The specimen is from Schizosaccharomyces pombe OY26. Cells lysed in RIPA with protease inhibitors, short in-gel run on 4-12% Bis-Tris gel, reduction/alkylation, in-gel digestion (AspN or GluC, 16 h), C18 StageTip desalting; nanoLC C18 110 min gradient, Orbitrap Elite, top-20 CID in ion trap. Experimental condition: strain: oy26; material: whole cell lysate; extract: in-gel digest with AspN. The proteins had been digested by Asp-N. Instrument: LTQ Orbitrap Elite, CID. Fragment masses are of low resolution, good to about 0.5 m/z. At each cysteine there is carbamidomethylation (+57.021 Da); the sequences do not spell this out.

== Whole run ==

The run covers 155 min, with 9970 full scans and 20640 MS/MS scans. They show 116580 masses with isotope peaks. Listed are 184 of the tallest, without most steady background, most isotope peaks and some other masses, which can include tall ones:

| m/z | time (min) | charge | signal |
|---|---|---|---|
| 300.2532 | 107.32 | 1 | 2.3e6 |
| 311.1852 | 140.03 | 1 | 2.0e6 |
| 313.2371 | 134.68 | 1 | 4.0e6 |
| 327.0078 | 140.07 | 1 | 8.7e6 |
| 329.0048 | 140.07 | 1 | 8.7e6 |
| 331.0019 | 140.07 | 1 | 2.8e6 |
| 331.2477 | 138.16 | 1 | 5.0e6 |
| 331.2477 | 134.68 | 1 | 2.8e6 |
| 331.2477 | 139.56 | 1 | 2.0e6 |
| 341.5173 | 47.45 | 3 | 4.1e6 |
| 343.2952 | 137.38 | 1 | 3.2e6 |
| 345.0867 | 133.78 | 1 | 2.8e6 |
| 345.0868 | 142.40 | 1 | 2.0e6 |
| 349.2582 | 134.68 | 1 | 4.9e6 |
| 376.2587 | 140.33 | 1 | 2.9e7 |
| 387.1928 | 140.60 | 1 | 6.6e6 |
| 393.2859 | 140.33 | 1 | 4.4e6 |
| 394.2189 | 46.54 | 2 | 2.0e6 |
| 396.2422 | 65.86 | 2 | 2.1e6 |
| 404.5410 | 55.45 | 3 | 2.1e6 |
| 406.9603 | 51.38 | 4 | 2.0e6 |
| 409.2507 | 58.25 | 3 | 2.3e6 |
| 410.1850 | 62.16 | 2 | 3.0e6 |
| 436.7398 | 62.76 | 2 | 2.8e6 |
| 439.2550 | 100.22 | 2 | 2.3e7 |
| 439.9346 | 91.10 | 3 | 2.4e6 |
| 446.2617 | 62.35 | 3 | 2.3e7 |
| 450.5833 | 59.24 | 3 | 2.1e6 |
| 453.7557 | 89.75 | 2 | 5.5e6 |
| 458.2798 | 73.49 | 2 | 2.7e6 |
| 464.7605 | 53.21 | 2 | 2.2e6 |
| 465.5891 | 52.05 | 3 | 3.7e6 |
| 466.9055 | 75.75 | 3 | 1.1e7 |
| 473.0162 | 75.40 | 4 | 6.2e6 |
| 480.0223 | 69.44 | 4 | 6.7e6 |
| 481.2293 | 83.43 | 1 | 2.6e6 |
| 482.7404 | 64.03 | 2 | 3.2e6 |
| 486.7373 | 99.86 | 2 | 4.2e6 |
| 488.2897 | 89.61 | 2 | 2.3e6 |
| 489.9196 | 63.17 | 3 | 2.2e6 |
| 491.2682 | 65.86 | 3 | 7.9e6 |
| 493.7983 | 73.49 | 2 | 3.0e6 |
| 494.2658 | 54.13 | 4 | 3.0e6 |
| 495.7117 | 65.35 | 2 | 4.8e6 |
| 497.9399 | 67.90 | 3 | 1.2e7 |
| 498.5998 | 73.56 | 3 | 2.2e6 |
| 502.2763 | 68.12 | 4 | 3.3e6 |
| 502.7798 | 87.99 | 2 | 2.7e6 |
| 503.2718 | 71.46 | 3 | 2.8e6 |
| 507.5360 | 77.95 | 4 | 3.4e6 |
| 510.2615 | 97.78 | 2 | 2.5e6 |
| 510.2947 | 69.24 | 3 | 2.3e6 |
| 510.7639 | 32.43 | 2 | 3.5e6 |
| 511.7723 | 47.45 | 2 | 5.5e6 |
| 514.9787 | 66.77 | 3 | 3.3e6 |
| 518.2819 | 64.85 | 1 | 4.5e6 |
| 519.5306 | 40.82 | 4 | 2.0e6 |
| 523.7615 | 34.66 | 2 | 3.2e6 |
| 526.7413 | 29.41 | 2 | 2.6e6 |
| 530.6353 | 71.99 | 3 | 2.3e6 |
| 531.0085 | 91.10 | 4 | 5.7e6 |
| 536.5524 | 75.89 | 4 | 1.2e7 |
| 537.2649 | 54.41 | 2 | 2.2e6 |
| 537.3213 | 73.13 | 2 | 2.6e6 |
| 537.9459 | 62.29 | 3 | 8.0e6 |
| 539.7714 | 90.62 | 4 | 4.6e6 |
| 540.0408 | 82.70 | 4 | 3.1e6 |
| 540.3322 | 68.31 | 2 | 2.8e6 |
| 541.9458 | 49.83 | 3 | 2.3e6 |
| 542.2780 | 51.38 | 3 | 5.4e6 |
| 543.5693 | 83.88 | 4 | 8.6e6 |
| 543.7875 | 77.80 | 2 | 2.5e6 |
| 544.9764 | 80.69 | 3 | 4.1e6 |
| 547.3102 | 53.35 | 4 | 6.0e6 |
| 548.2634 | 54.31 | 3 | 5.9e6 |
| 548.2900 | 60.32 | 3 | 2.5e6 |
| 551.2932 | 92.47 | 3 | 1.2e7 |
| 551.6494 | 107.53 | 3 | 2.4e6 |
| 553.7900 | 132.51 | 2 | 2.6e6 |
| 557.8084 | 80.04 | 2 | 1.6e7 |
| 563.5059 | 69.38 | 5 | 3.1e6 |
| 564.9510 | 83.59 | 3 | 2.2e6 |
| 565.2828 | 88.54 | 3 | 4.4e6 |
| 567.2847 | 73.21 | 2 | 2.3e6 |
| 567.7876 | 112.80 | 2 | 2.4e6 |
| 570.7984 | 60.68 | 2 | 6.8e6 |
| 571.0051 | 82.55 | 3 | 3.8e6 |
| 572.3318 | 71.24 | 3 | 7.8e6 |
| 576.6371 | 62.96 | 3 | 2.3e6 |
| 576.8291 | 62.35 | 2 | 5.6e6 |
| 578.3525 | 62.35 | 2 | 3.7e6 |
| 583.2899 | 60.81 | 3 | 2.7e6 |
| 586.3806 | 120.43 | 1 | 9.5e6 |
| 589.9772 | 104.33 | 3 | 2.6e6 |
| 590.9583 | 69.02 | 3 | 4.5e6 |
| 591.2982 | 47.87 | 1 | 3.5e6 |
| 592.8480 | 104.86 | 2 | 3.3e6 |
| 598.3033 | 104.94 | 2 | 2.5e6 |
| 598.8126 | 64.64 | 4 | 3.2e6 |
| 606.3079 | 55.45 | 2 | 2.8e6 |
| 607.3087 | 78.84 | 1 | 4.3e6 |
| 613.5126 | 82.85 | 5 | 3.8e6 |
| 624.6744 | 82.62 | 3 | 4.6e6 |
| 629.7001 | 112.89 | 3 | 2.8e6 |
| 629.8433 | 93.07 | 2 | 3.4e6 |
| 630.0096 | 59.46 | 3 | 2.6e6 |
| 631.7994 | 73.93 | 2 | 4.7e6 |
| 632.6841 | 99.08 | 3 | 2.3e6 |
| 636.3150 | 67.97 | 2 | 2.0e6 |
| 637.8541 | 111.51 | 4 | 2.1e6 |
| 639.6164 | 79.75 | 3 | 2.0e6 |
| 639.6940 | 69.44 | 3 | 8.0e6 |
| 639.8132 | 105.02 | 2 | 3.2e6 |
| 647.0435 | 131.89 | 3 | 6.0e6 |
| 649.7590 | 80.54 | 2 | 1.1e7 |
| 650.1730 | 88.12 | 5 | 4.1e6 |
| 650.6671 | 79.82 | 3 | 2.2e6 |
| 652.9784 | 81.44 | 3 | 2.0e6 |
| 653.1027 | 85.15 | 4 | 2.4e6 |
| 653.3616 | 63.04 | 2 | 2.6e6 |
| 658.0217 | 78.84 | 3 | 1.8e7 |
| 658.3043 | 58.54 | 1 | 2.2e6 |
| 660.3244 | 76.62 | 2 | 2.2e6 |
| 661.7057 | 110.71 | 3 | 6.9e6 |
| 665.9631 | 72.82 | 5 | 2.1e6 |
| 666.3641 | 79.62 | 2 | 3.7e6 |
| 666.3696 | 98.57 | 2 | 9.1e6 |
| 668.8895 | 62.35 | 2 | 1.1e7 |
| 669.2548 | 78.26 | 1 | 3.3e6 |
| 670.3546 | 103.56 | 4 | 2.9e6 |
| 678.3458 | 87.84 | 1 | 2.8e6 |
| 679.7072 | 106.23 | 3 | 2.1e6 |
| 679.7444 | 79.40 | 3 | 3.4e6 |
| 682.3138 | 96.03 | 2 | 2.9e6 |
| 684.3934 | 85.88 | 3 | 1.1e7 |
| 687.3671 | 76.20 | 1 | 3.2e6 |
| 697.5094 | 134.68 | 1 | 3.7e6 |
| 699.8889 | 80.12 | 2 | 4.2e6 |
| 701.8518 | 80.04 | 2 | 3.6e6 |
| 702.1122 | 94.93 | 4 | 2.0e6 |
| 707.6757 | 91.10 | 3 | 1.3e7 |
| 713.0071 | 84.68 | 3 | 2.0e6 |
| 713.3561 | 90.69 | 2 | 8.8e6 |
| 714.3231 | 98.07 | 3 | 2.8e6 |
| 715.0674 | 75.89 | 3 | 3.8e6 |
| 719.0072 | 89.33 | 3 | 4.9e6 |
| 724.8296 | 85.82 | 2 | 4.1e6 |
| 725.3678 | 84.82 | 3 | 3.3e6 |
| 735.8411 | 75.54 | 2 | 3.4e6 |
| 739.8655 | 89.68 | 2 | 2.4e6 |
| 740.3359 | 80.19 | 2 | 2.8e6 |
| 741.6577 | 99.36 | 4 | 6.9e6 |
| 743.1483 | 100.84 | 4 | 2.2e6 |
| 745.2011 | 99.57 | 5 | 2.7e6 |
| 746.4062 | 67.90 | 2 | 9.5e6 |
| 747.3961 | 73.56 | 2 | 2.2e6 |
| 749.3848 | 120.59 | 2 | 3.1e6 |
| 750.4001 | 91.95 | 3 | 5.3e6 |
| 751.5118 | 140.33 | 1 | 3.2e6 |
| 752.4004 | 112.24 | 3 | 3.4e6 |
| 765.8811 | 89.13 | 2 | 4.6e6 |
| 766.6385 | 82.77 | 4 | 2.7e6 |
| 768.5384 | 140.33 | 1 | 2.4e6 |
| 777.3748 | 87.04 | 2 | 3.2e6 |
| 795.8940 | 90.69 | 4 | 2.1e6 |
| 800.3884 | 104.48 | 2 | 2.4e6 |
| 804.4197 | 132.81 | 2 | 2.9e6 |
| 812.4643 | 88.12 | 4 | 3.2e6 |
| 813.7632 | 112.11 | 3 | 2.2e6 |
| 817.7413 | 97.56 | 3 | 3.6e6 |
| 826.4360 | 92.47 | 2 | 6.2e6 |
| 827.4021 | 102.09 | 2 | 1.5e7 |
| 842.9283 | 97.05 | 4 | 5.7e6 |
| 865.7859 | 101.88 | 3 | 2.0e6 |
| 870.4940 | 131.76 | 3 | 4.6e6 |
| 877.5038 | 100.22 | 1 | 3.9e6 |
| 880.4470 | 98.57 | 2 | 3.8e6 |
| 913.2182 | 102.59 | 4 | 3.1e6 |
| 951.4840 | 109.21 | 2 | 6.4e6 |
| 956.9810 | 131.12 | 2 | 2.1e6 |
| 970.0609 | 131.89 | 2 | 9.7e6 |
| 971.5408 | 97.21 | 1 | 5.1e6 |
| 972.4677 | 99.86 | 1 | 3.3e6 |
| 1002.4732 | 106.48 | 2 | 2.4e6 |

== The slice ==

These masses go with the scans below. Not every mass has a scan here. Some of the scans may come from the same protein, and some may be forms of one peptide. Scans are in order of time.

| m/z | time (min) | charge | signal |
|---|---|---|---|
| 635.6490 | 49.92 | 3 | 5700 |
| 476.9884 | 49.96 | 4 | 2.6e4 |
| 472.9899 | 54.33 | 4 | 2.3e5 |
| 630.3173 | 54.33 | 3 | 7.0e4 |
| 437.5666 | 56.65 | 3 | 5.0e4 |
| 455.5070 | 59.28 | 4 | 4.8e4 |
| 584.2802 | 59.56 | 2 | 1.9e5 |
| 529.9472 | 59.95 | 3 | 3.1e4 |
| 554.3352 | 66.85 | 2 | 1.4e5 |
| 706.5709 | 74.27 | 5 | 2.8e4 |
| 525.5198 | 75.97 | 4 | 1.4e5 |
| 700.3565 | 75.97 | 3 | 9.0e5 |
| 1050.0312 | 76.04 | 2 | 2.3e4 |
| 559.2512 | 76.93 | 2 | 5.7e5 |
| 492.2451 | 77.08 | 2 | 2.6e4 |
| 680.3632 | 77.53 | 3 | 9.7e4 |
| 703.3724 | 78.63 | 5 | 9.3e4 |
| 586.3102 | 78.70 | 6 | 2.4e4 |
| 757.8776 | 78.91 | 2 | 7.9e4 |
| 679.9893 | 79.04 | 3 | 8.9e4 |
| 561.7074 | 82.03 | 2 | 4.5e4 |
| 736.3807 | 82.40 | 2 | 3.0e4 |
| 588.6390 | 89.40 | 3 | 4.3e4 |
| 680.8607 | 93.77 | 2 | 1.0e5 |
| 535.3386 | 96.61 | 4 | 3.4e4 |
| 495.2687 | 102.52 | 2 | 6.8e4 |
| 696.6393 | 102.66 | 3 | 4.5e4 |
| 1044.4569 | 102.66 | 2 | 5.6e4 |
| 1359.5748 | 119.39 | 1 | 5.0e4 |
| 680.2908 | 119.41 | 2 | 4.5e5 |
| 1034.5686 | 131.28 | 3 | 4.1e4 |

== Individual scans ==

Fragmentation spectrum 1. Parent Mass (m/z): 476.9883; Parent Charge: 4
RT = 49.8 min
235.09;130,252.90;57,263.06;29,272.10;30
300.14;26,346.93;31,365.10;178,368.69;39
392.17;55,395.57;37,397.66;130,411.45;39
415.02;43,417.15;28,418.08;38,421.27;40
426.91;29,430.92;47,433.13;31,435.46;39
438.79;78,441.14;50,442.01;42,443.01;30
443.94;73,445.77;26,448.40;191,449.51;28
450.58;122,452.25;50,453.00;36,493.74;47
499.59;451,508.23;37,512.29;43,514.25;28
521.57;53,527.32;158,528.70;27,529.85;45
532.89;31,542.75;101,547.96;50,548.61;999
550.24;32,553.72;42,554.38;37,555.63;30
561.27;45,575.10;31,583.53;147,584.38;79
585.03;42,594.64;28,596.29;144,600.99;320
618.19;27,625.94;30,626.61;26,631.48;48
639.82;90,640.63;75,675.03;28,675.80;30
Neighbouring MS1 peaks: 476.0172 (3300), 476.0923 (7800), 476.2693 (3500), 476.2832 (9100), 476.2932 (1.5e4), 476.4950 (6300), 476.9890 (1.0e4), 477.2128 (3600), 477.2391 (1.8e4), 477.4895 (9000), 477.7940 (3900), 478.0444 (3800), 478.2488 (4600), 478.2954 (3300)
Ions assigned: 272.10 y2 +PR, 596.29 y10++, 397.66 y10+++, 450.58 y12+++ +SA, 548.61 y14+++ +M(+15.99)F, 263.06 b2 +DF, 448.40 b8-H2O++, 235.09 a2, 499.59 y13+++ or b13+++
Best hit: DFM(+15.99)FSAPTKEPTKHPR (prob. 95%)
Source protein: Dihydrofolate reductase (dfr1, P36591)

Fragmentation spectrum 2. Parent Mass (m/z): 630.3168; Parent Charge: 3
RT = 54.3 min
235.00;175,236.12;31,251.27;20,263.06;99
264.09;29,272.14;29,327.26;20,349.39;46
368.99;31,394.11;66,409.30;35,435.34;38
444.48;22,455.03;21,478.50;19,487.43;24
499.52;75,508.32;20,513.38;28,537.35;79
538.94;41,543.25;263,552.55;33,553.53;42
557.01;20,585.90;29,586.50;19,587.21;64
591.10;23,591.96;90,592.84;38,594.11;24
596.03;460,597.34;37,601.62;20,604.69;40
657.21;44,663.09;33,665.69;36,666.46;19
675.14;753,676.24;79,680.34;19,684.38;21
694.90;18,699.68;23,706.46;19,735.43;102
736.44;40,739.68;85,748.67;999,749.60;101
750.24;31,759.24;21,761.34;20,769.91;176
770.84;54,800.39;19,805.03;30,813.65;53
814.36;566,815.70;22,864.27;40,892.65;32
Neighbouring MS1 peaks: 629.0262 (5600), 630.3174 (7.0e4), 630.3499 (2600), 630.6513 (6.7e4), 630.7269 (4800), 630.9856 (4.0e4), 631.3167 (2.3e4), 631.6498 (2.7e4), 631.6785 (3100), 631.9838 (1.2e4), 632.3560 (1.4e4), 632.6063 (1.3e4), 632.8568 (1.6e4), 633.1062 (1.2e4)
Against scan 1, this peptide measures about 16.00 Da lighter. The peaks in common include scan 1's b2, y2 and y10++. Shifted by that mass, divided by the ion's charge: scan 1's y14+++ to 543.25.
Ions assigned: 272.14 y2 +PR, 409.30 y3 +H, 537.35 y4 +K, 735.43 y6 +PT, 596.03 y10++, 675.14 y12++ +SA, 748.67 y13++ +F, 814.36 y14++ +M, 543.25 y14+++, 591.96 y15+++ +F, 263.06 b2 +DF, 394.11 b3 +M, 739.68 y13-H2O++, 235.00 a2, 736.44 y6 iso1
Best hit: DFMFSAPTKEPTKHPR (prob. 99%)
Source protein: Dihydrofolate reductase (dfr1, P36591)

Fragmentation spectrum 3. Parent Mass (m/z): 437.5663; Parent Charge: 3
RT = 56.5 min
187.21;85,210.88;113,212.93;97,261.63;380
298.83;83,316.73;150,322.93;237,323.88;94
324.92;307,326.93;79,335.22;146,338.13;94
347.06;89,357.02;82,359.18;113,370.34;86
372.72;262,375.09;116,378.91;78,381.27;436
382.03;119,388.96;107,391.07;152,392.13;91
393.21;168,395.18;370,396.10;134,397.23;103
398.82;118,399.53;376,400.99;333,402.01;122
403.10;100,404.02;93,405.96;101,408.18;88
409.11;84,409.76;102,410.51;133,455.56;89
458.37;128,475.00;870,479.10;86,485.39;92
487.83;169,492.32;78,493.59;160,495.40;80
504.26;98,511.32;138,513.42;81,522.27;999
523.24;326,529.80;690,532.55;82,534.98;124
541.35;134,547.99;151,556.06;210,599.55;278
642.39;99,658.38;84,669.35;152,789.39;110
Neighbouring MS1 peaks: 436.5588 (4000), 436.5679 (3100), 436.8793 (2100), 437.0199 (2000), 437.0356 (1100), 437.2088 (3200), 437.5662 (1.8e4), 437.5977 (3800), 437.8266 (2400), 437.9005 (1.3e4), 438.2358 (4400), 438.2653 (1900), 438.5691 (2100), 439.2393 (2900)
Ions assigned: 338.13 y2 +YR, 522.27 y4 +PS, 261.63 y4++, 669.35 y5 +F, 335.22 y5++, 513.42 b4, 642.39 b5 +E, 789.39 b6 +F, 395.18 b6++, 504.26 y4-H2O, 399.53 y9+++ or y6++, 523.24 y4 iso1
Best hit: DRKIEFPSYR (prob. 99%)
Source protein: 26S proteasome regulatory subunit 6B homolog (rpt3, O74894)

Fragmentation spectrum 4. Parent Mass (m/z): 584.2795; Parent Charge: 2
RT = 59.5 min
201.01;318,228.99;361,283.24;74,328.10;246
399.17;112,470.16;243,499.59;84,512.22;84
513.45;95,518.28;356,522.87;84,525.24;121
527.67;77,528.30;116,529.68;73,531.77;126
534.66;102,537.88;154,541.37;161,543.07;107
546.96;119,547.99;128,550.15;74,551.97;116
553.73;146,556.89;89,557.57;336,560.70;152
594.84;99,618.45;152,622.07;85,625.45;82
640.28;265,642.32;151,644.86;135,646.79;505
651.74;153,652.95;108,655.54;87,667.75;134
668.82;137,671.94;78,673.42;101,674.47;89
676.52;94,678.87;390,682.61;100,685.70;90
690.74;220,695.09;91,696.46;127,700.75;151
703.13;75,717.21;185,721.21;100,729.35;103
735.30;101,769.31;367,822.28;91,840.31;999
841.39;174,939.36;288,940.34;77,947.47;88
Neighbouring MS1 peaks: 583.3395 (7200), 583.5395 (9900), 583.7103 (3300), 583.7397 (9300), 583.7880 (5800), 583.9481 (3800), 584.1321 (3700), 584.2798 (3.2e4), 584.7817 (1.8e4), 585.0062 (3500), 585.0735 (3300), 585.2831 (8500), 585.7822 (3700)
Ions assigned: 512.22 y5, 640.28 y6 +K, 769.31 y7 +E, 840.31 y8 +A, 939.36 y9 +V, 470.16 y9++, 228.99 b2 +DL, 328.10 b3 +V, 399.17 b4 +A, 528.30 b5 +E, 947.47 b9, 822.28 y8-H2O, 201.01 a2, 841.39 y8 iso1, 940.34 y9 iso1
Best hit: DLVAEKYGADS (prob. 99%)
Source protein: Dihydrofolate reductase (dfr1, P36591)

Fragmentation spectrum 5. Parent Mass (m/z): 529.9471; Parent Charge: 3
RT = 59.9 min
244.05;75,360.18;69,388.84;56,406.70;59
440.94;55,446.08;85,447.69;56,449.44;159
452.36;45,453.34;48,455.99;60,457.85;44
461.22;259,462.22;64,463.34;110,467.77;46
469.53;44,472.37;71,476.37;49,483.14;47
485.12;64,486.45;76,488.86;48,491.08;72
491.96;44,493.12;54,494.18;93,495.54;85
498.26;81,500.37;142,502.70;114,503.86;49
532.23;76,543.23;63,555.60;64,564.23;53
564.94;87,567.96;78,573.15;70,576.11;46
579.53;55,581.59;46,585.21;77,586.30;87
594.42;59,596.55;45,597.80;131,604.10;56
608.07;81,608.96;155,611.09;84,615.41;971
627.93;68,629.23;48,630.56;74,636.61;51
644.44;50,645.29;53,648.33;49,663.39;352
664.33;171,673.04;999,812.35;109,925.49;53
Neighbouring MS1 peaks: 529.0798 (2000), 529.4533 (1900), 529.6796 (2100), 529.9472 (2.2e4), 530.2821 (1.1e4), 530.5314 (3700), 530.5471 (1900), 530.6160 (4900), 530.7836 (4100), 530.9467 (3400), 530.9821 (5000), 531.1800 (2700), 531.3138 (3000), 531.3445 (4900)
Ions assigned: 360.18 y3 +NRA, 461.22 y4 +T, 532.23 y5 +A, 663.39 y6 +M, 388.84 y7++ +I, 502.70 y9++ +KV, 608.96 y11++ +NV, 644.44 y12++ +A, 673.04 y13++ +G, 244.05 b2 +DQ, 585.21 b6, 812.35 b8 +KV, 406.70 b8++, 925.49 b9 +I, 463.34 b9++, 564.23 b11++ +MA, 500.37 b14+++ +TNR, 645.29 y6-H2O, 462.22 y4 iso1, 664.33 y6 iso1
Best hit: DQGANVKVIMATNRA (prob. 99%)
Source protein: 26S proteasome regulatory subunit 6B homolog (rpt3, O74894)

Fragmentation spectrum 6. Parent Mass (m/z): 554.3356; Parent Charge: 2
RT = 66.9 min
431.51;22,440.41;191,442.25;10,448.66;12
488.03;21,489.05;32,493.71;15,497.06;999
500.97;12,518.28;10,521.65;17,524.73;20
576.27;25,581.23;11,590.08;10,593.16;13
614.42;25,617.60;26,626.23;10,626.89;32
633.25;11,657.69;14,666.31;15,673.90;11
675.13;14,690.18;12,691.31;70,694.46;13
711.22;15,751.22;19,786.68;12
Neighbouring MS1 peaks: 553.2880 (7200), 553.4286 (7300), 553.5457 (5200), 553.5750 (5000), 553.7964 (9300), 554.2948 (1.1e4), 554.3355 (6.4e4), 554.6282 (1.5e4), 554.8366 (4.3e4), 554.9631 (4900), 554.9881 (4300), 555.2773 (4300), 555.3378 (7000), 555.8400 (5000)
Ions assigned: 497.06 y9++
Best hit: DPALLRPGRL (prob. 60%); or DPALIRPGRI (prob. 30%); or DPALLRPGRI (prob. 5%)
These differ only by I and L, which have the same mass.
Source protein: 26S proteasome regulatory subunit 6B homolog (rpt3, O74894) (or a close relative)

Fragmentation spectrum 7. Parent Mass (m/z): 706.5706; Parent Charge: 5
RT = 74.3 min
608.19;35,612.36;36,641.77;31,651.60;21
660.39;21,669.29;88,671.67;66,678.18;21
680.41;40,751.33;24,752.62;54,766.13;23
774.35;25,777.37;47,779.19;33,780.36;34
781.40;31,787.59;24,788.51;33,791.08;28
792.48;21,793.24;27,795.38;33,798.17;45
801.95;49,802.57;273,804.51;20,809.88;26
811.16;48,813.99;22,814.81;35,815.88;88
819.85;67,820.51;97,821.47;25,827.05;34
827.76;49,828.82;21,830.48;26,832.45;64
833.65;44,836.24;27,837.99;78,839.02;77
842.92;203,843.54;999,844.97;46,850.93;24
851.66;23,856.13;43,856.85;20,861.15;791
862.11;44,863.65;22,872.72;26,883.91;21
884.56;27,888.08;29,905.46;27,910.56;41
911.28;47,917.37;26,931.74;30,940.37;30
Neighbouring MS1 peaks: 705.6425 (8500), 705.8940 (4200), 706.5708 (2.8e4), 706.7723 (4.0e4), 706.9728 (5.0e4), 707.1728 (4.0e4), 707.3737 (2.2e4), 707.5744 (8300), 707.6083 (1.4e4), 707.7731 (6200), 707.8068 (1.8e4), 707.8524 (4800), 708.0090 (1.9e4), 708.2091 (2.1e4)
Ions assigned: 777.37 y7, 612.36 b5
Best hit: DRINIVITRNSNYNFGLTKKEKM(+15.99)PENLYAA (prob. 90%)
Source protein: Dihydrofolate reductase (dfr1, P36591)

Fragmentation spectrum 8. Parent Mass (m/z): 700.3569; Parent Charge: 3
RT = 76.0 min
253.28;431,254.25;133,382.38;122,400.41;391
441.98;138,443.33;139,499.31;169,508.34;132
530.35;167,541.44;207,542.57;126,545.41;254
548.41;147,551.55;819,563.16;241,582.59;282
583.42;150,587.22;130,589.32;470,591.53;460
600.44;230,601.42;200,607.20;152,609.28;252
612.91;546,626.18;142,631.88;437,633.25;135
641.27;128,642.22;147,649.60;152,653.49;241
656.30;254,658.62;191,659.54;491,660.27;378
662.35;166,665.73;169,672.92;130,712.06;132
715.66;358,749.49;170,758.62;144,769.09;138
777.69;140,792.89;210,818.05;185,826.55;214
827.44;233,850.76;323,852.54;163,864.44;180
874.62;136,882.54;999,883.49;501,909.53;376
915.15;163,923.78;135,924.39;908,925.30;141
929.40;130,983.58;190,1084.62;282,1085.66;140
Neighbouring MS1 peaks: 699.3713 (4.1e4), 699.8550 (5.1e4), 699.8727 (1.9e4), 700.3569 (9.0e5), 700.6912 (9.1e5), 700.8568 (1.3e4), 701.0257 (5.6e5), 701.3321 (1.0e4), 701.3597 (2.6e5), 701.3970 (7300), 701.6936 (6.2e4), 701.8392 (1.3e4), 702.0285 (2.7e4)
Ions assigned: 882.54 y9, 441.98 y9++, 983.58 y10 +T, 1084.62 y11 +T, 712.06 y14++ +PKL, 769.09 y15++ +N, 850.76 y16++ +Y, 924.39 y17++ +F, 662.35 y18+++ +H, 253.28 b2 +DH, 400.41 b3 +F, 563.16 b4 +Y, 508.34 b8++, 609.28 b10++ +TT, 826.55 b14++, 551.55 b14+++, 589.32 b15+++ +I, 612.91 b16+++ +A, 631.88 b17+++ +G, 660.27 b5-NH3, 909.53 b16-H2O++, 883.49 y9 iso1, 1085.66 y11 iso1
Best hit: DHFYNPKLTTPSLHIAGTS (prob. 90%)
Source protein: Dihydrofolate reductase (dfr1, P36591)

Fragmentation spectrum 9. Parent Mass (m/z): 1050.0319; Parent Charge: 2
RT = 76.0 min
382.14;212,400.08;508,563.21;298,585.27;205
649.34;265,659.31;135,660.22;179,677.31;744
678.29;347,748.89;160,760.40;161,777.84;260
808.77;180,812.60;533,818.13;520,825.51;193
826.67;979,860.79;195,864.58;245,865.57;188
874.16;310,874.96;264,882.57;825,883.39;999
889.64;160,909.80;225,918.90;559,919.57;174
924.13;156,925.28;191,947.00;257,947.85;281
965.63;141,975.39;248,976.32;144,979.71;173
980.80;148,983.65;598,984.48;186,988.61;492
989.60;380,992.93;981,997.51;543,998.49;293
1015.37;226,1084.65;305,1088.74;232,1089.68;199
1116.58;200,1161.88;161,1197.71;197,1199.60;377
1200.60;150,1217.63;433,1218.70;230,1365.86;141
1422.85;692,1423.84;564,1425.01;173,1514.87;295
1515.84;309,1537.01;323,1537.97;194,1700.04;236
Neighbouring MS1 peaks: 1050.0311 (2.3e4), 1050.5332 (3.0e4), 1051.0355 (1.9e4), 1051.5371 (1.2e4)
Same neutral mass as scan 8, at another charge and at about the same time. Shared peaks include scan 8's b3, b4, b14++, y9, y10, y11 and y17++.
Ions assigned: 585.27 y6, 882.57 y9 +PSL, 983.65 y10 +T, 1084.65 y11 +T, 1197.71 y12 +L, 1422.85 y14 +PK, 1537.01 y15 +N, 1700.04 y16 +Y, 924.13 y17++ +F, 992.93 y18++ +H, 400.08 b3 +DHF, 563.21 b4 +Y, 677.31 b5 +N, 1116.58 b9, 1217.63 b10 +T, 1514.87 b13 +PSL, 826.67 b14++ +H, 947.00 b17++ +IAG, 864.58 y9-H2O, 965.63 y10-H2O, 382.14 b3-H2O, 659.31 b5-H2O, 660.22 b5-NH3, 997.51 b8-H2O, 649.34 a5, 678.29 b5 iso1, 984.48 y10 iso1, 1218.70 b10 iso1, 1423.84 y14 iso1, 1515.84 b13 iso1, 1537.97 y15 iso1
Best hit: DHFYNPKLTTPSLHIAGTS (prob. 99%)
Source protein: Dihydrofolate reductase (dfr1, P36591)

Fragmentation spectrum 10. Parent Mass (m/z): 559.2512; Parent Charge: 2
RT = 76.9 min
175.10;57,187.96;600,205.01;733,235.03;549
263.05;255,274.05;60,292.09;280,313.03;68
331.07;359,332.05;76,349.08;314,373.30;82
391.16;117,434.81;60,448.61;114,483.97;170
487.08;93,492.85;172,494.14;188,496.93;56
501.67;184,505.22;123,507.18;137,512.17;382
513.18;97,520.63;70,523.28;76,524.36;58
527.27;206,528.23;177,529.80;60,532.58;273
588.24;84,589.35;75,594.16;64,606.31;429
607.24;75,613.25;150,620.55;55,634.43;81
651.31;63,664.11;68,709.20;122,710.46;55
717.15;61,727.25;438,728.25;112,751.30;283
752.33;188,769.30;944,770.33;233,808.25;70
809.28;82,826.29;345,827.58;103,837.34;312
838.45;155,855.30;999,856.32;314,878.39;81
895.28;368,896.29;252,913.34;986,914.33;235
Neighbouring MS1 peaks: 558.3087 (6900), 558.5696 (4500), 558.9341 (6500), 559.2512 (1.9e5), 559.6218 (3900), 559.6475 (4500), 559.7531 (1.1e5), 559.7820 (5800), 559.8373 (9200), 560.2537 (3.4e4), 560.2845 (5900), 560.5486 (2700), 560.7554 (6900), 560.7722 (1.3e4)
Ions assigned: 205.01 y1 +W, 292.09 y2 +S, 349.08 y3 +G, 512.17 y4 +Y, 613.25 y5 +T, 727.25 y6 +N, 855.30 y7 +K, 501.67 y8++ +F, 263.05 b2 +DF, 391.16 b3 +K, 505.22 b4 +N, 606.31 b5 +T, 769.30 b6 +Y, 826.29 b7 +G, 913.34 b8 +S, 274.05 y2-H2O, 331.07 y3-H2O, 494.14 y4-H2O, 709.20 y6-H2O, 588.24 b5-H2O, 751.30 b6-H2O, 808.25 b7-H2O, 809.28 b7-NH3, 235.03 a2, 513.18 y4 iso1, 607.24 b5 iso1, 728.25 y6 iso1, 770.33 b6 iso1, 856.32 y7 iso1, 914.33 b8 iso1
Best hit: DFKNTYGSW (prob. 99%)
Source protein: Dihydrofolate reductase (dfr1, P36591)

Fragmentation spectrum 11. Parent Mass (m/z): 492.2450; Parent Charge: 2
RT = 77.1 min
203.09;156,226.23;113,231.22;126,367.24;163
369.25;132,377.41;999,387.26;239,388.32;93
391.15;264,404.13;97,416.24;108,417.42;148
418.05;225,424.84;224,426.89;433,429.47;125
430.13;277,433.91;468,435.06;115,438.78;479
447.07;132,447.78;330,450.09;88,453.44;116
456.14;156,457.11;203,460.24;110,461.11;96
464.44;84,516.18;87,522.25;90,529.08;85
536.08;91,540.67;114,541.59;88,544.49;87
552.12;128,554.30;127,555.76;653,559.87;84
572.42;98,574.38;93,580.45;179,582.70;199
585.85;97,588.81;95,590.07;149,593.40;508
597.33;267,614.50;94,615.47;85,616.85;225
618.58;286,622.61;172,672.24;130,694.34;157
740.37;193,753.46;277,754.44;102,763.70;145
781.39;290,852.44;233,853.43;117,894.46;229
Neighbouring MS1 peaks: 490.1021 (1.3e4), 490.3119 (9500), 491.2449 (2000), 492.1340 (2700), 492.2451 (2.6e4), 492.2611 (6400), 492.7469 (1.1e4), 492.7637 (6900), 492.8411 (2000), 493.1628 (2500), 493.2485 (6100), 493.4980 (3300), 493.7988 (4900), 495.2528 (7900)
Ions assigned: 203.09 y2 +LA, 391.15 y4 +TS, 554.30 y5 +Y, 740.37 y6 +W, 430.13 b3 +DKW, 593.40 b4 +Y, 694.34 b5 +T, 781.39 b6 +S, 894.46 b7 +L, 447.78 b7++, 226.23 b2-H2O
Best hit: DKWYTSLA (prob. 99%)
Source protein: Uncharacterized protein C4.03c (SPBC4.03c, Q9USS7)

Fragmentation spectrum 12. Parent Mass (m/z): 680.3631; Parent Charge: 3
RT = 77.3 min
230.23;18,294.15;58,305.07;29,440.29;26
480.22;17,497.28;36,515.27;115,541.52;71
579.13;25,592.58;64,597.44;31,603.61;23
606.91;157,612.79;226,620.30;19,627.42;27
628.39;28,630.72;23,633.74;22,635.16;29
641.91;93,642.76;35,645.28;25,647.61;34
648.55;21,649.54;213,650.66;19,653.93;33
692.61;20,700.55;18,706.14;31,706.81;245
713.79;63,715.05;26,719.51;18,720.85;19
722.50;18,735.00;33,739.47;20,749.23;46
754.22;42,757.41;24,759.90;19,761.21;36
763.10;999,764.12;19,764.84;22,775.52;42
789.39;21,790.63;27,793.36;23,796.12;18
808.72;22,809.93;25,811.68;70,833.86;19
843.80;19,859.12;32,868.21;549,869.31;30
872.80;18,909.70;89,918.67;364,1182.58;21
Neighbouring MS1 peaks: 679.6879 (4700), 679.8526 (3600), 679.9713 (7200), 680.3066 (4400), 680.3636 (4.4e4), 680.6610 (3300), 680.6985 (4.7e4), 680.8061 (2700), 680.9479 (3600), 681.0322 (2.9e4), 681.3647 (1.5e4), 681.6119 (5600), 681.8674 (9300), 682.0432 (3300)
Ions assigned: 305.07 y3 +TQG, 515.27 y5 +PL, 628.39 y6 +L, 757.41 y7 +E, 606.91 y11++, 592.58 b10++, 641.91 b11++ +V, 706.81 b12++ +E, 763.10 b13++ +L, 811.68 b14++ +P, 868.21 b15++ +L, 918.67 b16++ +T, 612.79 b16+++, 497.28 y5-H2O, 909.70 b16-H2O++, 649.54 b17-H2O+++
Best hit: DVQKQEVREAVELPLTQG (prob. 99%)
Source protein: 26S proteasome regulatory subunit 6B homolog (rpt3, O74894)

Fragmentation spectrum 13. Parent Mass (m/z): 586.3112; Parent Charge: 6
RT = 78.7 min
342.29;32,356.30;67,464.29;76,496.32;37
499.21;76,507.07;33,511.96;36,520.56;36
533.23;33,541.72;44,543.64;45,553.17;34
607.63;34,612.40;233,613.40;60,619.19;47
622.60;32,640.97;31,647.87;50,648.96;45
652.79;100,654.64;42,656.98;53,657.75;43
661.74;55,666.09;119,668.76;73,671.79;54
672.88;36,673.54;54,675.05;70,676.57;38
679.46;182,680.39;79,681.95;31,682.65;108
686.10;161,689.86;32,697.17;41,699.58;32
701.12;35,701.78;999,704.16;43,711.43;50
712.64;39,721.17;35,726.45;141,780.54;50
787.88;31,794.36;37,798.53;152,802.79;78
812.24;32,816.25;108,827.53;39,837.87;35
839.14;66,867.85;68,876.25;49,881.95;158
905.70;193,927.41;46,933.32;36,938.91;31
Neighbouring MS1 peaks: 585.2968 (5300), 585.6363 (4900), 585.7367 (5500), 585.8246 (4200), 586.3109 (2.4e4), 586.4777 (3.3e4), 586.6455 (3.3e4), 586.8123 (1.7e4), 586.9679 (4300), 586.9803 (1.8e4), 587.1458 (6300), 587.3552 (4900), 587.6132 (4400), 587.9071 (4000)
Ions assigned: 499.21 b4, 612.40 b5 +I, 613.40 b5 iso1
Best hit: DRINIVITRNSNYNFGLTKKEKMPENLYAA (prob. 90%)
Source protein: Dihydrofolate reductase (dfr1, P36591)

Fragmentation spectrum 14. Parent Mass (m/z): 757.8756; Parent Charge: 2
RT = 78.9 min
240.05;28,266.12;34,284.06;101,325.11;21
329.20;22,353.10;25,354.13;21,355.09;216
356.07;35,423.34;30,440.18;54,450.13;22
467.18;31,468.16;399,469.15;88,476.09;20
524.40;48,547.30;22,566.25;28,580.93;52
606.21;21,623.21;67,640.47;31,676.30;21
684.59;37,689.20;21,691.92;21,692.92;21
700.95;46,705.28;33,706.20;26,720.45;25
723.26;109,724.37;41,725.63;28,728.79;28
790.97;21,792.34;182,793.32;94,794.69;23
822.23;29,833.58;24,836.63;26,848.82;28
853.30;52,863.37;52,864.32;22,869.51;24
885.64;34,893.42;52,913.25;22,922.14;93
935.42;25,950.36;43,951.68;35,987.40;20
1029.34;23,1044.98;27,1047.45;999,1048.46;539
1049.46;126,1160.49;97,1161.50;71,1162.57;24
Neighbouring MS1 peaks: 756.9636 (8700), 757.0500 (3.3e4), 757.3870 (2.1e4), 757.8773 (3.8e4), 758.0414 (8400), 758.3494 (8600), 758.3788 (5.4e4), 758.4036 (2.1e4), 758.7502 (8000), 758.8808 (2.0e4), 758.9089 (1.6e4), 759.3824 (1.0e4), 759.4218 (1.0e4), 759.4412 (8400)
Ions assigned: 467.18 y3 +RYE, 566.25 y4 +V, 792.34 y6 +PE, 863.37 y7 +A, 950.36 y8 +S, 1047.45 y9 +P, 1160.49 y10 +L, 284.06 b3 +DPA, 355.09 b4 +A, 468.16 b5 +L, 723.26 b8 +PSA, 1029.34 y9-H2O, 266.12 b3-H2O, 547.30 b6-H2O, 705.28 b8-H2O, 440.18 a5, 356.07 b4 iso1, 469.15 b5 iso1, 724.37 b8 iso1, 793.32 y6 iso1, 864.32 y7 iso1, 1161.50 y10 iso1
Best hit: DPAALPSAPEVRYE (prob. 99%)
Source protein: Uncharacterized protein C4.03c (SPBC4.03c, Q9USS7)

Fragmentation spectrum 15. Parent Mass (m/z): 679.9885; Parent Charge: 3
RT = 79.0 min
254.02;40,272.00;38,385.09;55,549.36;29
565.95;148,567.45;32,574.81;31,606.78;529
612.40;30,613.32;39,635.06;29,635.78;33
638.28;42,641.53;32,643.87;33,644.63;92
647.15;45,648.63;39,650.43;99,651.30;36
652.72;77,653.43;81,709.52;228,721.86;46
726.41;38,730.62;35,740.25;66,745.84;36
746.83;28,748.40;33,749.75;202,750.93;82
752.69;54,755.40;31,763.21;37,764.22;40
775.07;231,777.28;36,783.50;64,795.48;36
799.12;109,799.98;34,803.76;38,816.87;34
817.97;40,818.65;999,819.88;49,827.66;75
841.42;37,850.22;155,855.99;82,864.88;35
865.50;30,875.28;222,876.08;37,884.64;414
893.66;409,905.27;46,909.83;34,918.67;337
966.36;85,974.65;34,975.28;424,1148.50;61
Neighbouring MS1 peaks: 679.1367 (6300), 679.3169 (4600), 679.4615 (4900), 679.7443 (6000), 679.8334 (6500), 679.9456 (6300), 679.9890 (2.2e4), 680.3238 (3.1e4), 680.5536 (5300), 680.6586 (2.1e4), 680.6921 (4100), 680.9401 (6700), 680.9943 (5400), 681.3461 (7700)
Ions assigned: 1148.50 y10, 574.81 y10++, 709.52 y12++ +LR, 775.07 y13++ +M, 818.65 y14++ +S, 875.28 y15++ +I, 918.67 y16++ +S, 850.22 b15++, 893.66 b16++ +S, 975.28 b17++ +Y, 650.43 b17+++, 565.95 y10-H2O++, 884.64 b16-H2O++, 966.36 b17-H2O++ or b17-NH3++
Best hit: DSSISMLRPDERPDVSYA (prob. 99%)
Source protein: 26S proteasome regulatory subunit 6B homolog (rpt3, O74894)

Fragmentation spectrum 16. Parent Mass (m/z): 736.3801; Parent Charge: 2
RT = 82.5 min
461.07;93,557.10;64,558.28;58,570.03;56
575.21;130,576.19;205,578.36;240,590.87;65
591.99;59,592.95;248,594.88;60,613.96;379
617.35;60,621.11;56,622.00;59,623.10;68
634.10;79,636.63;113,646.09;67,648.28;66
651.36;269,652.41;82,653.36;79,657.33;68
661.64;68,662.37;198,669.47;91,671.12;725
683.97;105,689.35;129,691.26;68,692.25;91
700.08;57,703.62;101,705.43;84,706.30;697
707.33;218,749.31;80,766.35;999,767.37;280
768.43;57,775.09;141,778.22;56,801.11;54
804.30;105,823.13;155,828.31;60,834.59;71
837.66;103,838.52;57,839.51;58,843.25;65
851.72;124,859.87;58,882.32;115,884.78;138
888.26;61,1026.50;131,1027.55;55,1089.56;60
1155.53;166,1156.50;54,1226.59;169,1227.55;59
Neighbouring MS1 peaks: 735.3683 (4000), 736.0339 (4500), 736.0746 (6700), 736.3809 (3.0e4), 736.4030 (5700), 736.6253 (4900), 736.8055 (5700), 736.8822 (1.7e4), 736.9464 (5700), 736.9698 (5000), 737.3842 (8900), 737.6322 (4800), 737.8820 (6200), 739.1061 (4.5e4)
Ions assigned: 706.30 y6, 1089.56 y9 +RNL, 594.88 y10++ +V, 766.35 b7, 1026.50 b9 +PY, 1155.53 b10 +E, 578.36 b10++, 1226.59 b11 +A, 613.96 b11++, 671.12 b12++ +N, 749.31 b7-NH3, 707.33 y6 iso1, 767.37 b7 iso1, 1027.55 b9 iso1, 1156.50 b10 iso1, 1227.55 b11 iso1
Best hit: DPAVRNLPYEANI (prob. 99%)
Source protein: GPN-loop GTPase 1 (SPBC119.15, O42906)

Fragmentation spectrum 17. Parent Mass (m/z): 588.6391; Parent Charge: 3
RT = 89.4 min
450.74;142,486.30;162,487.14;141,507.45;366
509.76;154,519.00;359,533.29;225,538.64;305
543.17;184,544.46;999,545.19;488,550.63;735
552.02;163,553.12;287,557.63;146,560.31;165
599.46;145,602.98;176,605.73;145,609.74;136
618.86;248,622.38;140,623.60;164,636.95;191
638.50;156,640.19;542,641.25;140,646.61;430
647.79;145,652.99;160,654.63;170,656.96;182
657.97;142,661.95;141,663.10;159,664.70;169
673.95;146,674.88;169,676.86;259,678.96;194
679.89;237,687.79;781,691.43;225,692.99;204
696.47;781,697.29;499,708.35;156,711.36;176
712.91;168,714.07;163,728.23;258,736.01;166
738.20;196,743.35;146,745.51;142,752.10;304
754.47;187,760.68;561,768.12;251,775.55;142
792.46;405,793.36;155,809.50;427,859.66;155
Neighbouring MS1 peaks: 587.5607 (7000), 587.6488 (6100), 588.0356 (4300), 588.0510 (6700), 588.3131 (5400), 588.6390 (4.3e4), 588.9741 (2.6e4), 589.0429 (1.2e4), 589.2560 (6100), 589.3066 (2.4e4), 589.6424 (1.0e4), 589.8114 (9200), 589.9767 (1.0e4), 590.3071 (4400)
Ions assigned: 691.43 y5, 792.46 y6 +T, 519.00 y8++ +ML, 640.19 y10++ +LE, 696.47 y11++ +L, 760.68 y12++ +K, 507.45 y12+++, 550.63 y13+++ +E, 486.30 b4, 599.46 b5 +L, 679.89 b11++, 745.51 b12++ +M, 809.50 b13++ +K, 793.36 y6 iso1
Best hit: DEKLLEMLTERMKQ (prob. 99%)
Source protein: GPN-loop GTPase 1 (SPBC119.15, O42906)

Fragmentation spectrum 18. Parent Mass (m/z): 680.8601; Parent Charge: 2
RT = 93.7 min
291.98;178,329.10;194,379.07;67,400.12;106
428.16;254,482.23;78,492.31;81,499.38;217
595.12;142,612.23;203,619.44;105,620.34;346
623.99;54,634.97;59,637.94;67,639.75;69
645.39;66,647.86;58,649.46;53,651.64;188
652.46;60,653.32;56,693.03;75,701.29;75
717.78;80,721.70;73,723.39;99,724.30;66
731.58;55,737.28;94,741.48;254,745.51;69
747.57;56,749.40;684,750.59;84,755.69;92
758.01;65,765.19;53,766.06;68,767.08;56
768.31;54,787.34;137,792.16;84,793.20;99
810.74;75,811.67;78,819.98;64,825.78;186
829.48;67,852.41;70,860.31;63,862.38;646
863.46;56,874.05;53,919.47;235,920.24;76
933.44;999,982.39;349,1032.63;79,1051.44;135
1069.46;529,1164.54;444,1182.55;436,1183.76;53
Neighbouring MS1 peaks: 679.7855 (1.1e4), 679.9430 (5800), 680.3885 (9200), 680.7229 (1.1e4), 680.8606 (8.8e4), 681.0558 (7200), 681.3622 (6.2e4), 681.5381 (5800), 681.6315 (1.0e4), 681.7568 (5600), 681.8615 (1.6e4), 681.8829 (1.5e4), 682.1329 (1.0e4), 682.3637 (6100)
Ions assigned: 291.98 y2 +IC, 379.07 y3 +S, 492.31 y4 +L, 620.34 y5 +K, 749.40 y6 +E, 862.38 y7 +L, 933.44 y8 +A, 1032.63 y9 +V, 329.10 b3 +DVN, 428.16 b4 +V, 499.38 b5 +A, 612.23 b6 +L, 741.48 b7 +E, 982.39 b9 +KL, 1069.46 b10 +S, 1182.55 b11 +I, 482.23 b5-NH3, 595.12 b6-NH3, 723.39 b7-H2O, 852.41 b8-NH3, 1051.44 b10-H2O, 1164.54 b11-H2O, 400.12 a4, 750.59 y6 iso1, 863.46 y7 iso1
Best hit: DVNVALEKLSIC (prob. 99%)
Source protein: Dihydrofolate reductase (dfr1, P36591)

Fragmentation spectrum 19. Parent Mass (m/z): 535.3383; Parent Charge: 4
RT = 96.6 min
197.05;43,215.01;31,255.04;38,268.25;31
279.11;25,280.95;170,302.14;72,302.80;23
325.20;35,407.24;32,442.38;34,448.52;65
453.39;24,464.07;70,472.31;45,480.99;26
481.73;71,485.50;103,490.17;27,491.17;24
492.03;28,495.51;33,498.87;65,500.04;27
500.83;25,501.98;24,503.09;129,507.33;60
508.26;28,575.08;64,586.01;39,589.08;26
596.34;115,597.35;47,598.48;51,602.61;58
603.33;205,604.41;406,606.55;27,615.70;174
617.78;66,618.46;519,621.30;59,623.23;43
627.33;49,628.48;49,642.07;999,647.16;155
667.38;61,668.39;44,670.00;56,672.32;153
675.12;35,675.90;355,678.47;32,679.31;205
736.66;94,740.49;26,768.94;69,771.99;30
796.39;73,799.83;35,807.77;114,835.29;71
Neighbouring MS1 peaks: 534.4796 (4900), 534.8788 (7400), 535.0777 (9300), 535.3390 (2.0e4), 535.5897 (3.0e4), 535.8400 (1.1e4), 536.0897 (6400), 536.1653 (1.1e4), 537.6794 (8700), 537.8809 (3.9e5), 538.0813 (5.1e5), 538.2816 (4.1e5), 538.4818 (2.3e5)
Ions assigned: nothing assigned
Best hit: no reliable match

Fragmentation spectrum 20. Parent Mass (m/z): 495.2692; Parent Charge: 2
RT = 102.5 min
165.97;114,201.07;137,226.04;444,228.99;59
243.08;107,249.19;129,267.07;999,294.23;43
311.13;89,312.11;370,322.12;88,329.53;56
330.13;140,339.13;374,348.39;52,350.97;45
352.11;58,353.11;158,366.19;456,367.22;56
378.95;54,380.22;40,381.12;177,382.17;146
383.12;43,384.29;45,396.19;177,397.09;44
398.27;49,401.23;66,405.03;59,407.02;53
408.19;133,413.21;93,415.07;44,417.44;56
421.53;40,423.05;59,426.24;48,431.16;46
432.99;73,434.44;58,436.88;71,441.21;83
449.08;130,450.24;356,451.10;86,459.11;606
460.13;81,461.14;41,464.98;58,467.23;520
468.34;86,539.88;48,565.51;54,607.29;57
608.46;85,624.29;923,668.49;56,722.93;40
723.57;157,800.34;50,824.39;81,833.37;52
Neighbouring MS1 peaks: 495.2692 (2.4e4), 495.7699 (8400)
Ions assigned: nothing assigned
Best hit: unassigned

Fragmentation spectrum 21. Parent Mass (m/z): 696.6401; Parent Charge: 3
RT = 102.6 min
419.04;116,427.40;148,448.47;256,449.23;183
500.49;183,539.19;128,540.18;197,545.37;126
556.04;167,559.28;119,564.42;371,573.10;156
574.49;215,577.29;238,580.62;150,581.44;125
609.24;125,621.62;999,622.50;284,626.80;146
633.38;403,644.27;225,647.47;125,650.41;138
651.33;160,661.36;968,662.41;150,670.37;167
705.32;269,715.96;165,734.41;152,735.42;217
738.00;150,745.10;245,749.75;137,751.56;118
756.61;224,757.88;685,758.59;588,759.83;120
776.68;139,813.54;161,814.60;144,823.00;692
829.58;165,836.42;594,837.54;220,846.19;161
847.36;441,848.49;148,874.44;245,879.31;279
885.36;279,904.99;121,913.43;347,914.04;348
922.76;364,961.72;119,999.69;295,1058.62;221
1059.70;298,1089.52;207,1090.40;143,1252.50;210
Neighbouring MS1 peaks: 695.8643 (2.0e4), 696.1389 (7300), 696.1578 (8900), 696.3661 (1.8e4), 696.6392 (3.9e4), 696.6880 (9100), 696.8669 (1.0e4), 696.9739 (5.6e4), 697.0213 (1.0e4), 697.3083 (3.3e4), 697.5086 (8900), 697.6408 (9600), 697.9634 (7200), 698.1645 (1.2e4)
Ions assigned: 577.29 y5, 705.32 y6 +Q, 836.42 y7 +M, 500.49 y8++ +Y, 564.42 y9++ +Q, 621.62 y10++ +N, 757.88 y12++ +CI, 922.76 y15++ +SLE, 734.41 b6, 847.36 b7 +I, 1089.52 b9 +NQ, 545.37 b9++, 1252.50 b10 +Y, 626.80 b10++, 756.61 b12++ +MQ, 885.36 b14++ +EK, 913.43 b15++ +G, 559.28 y5-H2O, 837.54 y7 iso1, 848.49 b7 iso1, 1090.40 b9 iso1
Best hit: DESLECINQYMQEKGPF (prob. 99%)
Source protein: Dihydrofolate reductase (dfr1, P36591)

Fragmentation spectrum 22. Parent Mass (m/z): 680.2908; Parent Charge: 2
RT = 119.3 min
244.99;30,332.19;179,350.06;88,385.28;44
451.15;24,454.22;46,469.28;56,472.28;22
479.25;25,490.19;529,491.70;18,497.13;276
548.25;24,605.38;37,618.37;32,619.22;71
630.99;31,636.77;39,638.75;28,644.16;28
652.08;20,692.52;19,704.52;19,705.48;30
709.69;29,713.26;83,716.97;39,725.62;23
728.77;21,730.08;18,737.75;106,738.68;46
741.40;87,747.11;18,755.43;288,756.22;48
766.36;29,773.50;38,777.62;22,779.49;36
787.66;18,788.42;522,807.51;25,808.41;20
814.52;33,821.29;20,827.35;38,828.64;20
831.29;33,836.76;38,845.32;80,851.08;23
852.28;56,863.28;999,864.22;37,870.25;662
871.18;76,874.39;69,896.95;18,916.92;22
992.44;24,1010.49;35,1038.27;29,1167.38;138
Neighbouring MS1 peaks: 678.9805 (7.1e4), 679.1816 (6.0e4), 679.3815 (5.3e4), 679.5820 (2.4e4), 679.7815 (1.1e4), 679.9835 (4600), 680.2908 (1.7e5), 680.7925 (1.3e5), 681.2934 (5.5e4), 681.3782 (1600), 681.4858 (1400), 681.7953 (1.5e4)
Ions assigned: 490.19 y5, 619.22 y6 +E, 766.36 y7 +F, 863.28 y8 +P, 350.06 b3 +DSF, 497.13 b4 +F, 741.40 b6 +PF, 870.25 b7 +E, 1038.27 b9 +PA, 1167.38 b10 +E, 845.32 y8-H2O, 992.44 y9-H2O, 332.19 b3-H2O, 479.25 b4-H2O, 852.28 b7-H2O, 713.26 a6, 864.22 y8 iso1, 871.18 b7 iso1
Best hit: DSFFPFEPAESS (prob. 99%)
Source protein: Dihydrofolate reductase (dfr1, P36591)

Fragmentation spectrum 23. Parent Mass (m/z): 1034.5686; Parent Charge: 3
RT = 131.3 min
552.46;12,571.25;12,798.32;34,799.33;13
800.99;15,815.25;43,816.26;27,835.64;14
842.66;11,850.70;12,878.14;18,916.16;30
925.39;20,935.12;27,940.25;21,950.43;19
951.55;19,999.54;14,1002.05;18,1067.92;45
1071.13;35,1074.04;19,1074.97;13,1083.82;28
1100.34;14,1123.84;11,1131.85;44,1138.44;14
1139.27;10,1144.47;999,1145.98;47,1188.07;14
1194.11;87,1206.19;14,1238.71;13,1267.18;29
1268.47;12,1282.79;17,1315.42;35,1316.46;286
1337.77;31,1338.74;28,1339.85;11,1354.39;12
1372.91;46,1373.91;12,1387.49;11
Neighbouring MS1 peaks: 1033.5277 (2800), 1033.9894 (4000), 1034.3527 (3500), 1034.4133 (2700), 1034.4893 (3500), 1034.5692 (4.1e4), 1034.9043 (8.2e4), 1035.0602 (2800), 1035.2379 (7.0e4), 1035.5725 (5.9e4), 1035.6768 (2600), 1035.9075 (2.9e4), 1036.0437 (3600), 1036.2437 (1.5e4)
Ions assigned: 1337.77 y12, 935.12 y17++, 1144.47 y21++, 1194.11 y22++ +V, 1267.18 y23++ +F, 1372.91 y25++ +NP, 815.25 b7, 798.32 b7-NH3, 799.33 b7-NH3 iso1, 816.26 b7 iso1, 1338.74 y12 iso1
Best hit: DLENPFVPFSSGLFVDPIASKVVIERLL (prob. 90%)
Source protein: Uncharacterized protein C4.03c (SPBC4.03c, Q9USS7)

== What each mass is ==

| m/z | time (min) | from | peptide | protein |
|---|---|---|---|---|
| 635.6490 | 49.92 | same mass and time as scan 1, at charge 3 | DFM(+15.99)FSAPTKEPTKHPR | dfr1 |
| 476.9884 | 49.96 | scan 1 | DFM(+15.99)FSAPTKEPTKHPR | dfr1 |
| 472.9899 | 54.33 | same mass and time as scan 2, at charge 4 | DFMFSAPTKEPTKHPR | dfr1 |
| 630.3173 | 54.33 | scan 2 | DFMFSAPTKEPTKHPR | dfr1 |
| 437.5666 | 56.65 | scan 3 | DRKIEFPSYR | rpt3 |
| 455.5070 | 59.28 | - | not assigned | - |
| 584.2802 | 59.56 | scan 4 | DLVAEKYGADS | dfr1 |
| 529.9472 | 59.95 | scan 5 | DQGANVKVIMATNRA | rpt3 |
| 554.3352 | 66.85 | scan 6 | DPALLRPGRL (I or L uncertain) | rpt3 (or a close relative) |
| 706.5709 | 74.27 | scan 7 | DRINIVITRNSNYNFGLTKKEKM(+15.99)PENLYAA | dfr1 |
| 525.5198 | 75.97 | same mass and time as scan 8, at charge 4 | DHFYNPKLTTPSLHIAGTS | dfr1 |
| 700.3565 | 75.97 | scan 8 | DHFYNPKLTTPSLHIAGTS | dfr1 |
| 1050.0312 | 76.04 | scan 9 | DHFYNPKLTTPSLHIAGTS | dfr1 |
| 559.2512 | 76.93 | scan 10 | DFKNTYGSW | dfr1 |
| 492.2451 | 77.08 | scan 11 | DKWYTSLA | SPBC4.03c |
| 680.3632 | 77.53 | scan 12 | DVQKQEVREAVELPLTQG | rpt3 |
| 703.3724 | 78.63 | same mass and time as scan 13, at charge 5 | DRINIVITRNSNYNFGLTKKEKMPENLYAA | dfr1 |
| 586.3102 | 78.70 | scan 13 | DRINIVITRNSNYNFGLTKKEKMPENLYAA | dfr1 |
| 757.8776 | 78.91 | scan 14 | DPAALPSAPEVRYE | SPBC4.03c |
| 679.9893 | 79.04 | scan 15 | DSSISMLRPDERPDVSYA | rpt3 |
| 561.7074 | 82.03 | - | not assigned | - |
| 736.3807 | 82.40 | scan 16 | DPAVRNLPYEANI | SPBC119.15 |
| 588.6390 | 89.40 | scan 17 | DEKLLEMLTERMKQ | SPBC119.15 |
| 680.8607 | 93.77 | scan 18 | DVNVALEKLSIC | dfr1 |
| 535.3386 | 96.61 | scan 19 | not assigned | - |
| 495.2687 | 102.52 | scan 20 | not assigned | - |
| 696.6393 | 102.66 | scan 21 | DESLECINQYMQEKGPF | dfr1 |
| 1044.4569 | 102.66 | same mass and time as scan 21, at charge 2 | DESLECINQYMQEKGPF | dfr1 |
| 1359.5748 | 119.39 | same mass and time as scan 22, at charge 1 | DSFFPFEPAESS | dfr1 |
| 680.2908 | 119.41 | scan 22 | DSFFPFEPAESS | dfr1 |
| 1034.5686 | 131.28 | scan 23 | DLENPFVPFSSGLFVDPIASKVVIERLL | SPBC4.03c |

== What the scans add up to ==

- Scans 1, 2, 4, 7, 8, 9, 10, 13, 18, 21 and 22: 8 peptides of Dihydrofolate reductase (dfr1, P36591). These scans cover residues 80-105, 157-175, 217-232, 307-336, 344-354, 394-405 and 450-461 of its 461 residues.
- Scans 3, 5, 6, 12 and 15: 5 peptides of 26S proteasome regulatory subunit 6B homolog (rpt3, O74894). These scans cover residues 117-134, 140-157, 269-283 and 287-306 of its 389 residues. 1 of the peptides could also come from a close relative.
- Scans 11, 14 and 23: 3 peptides of Uncharacterized protein C4.03c (SPBC4.03c, Q9USS7). These scans cover residues 114-127, 361-388 and 460-467 of its 891 residues.
- Scans 16 and 17: 2 peptides of GPN-loop GTPase 1 (SPBC119.15, O42906). These scans cover residues 45-57 and 354-367 of its 367 residues.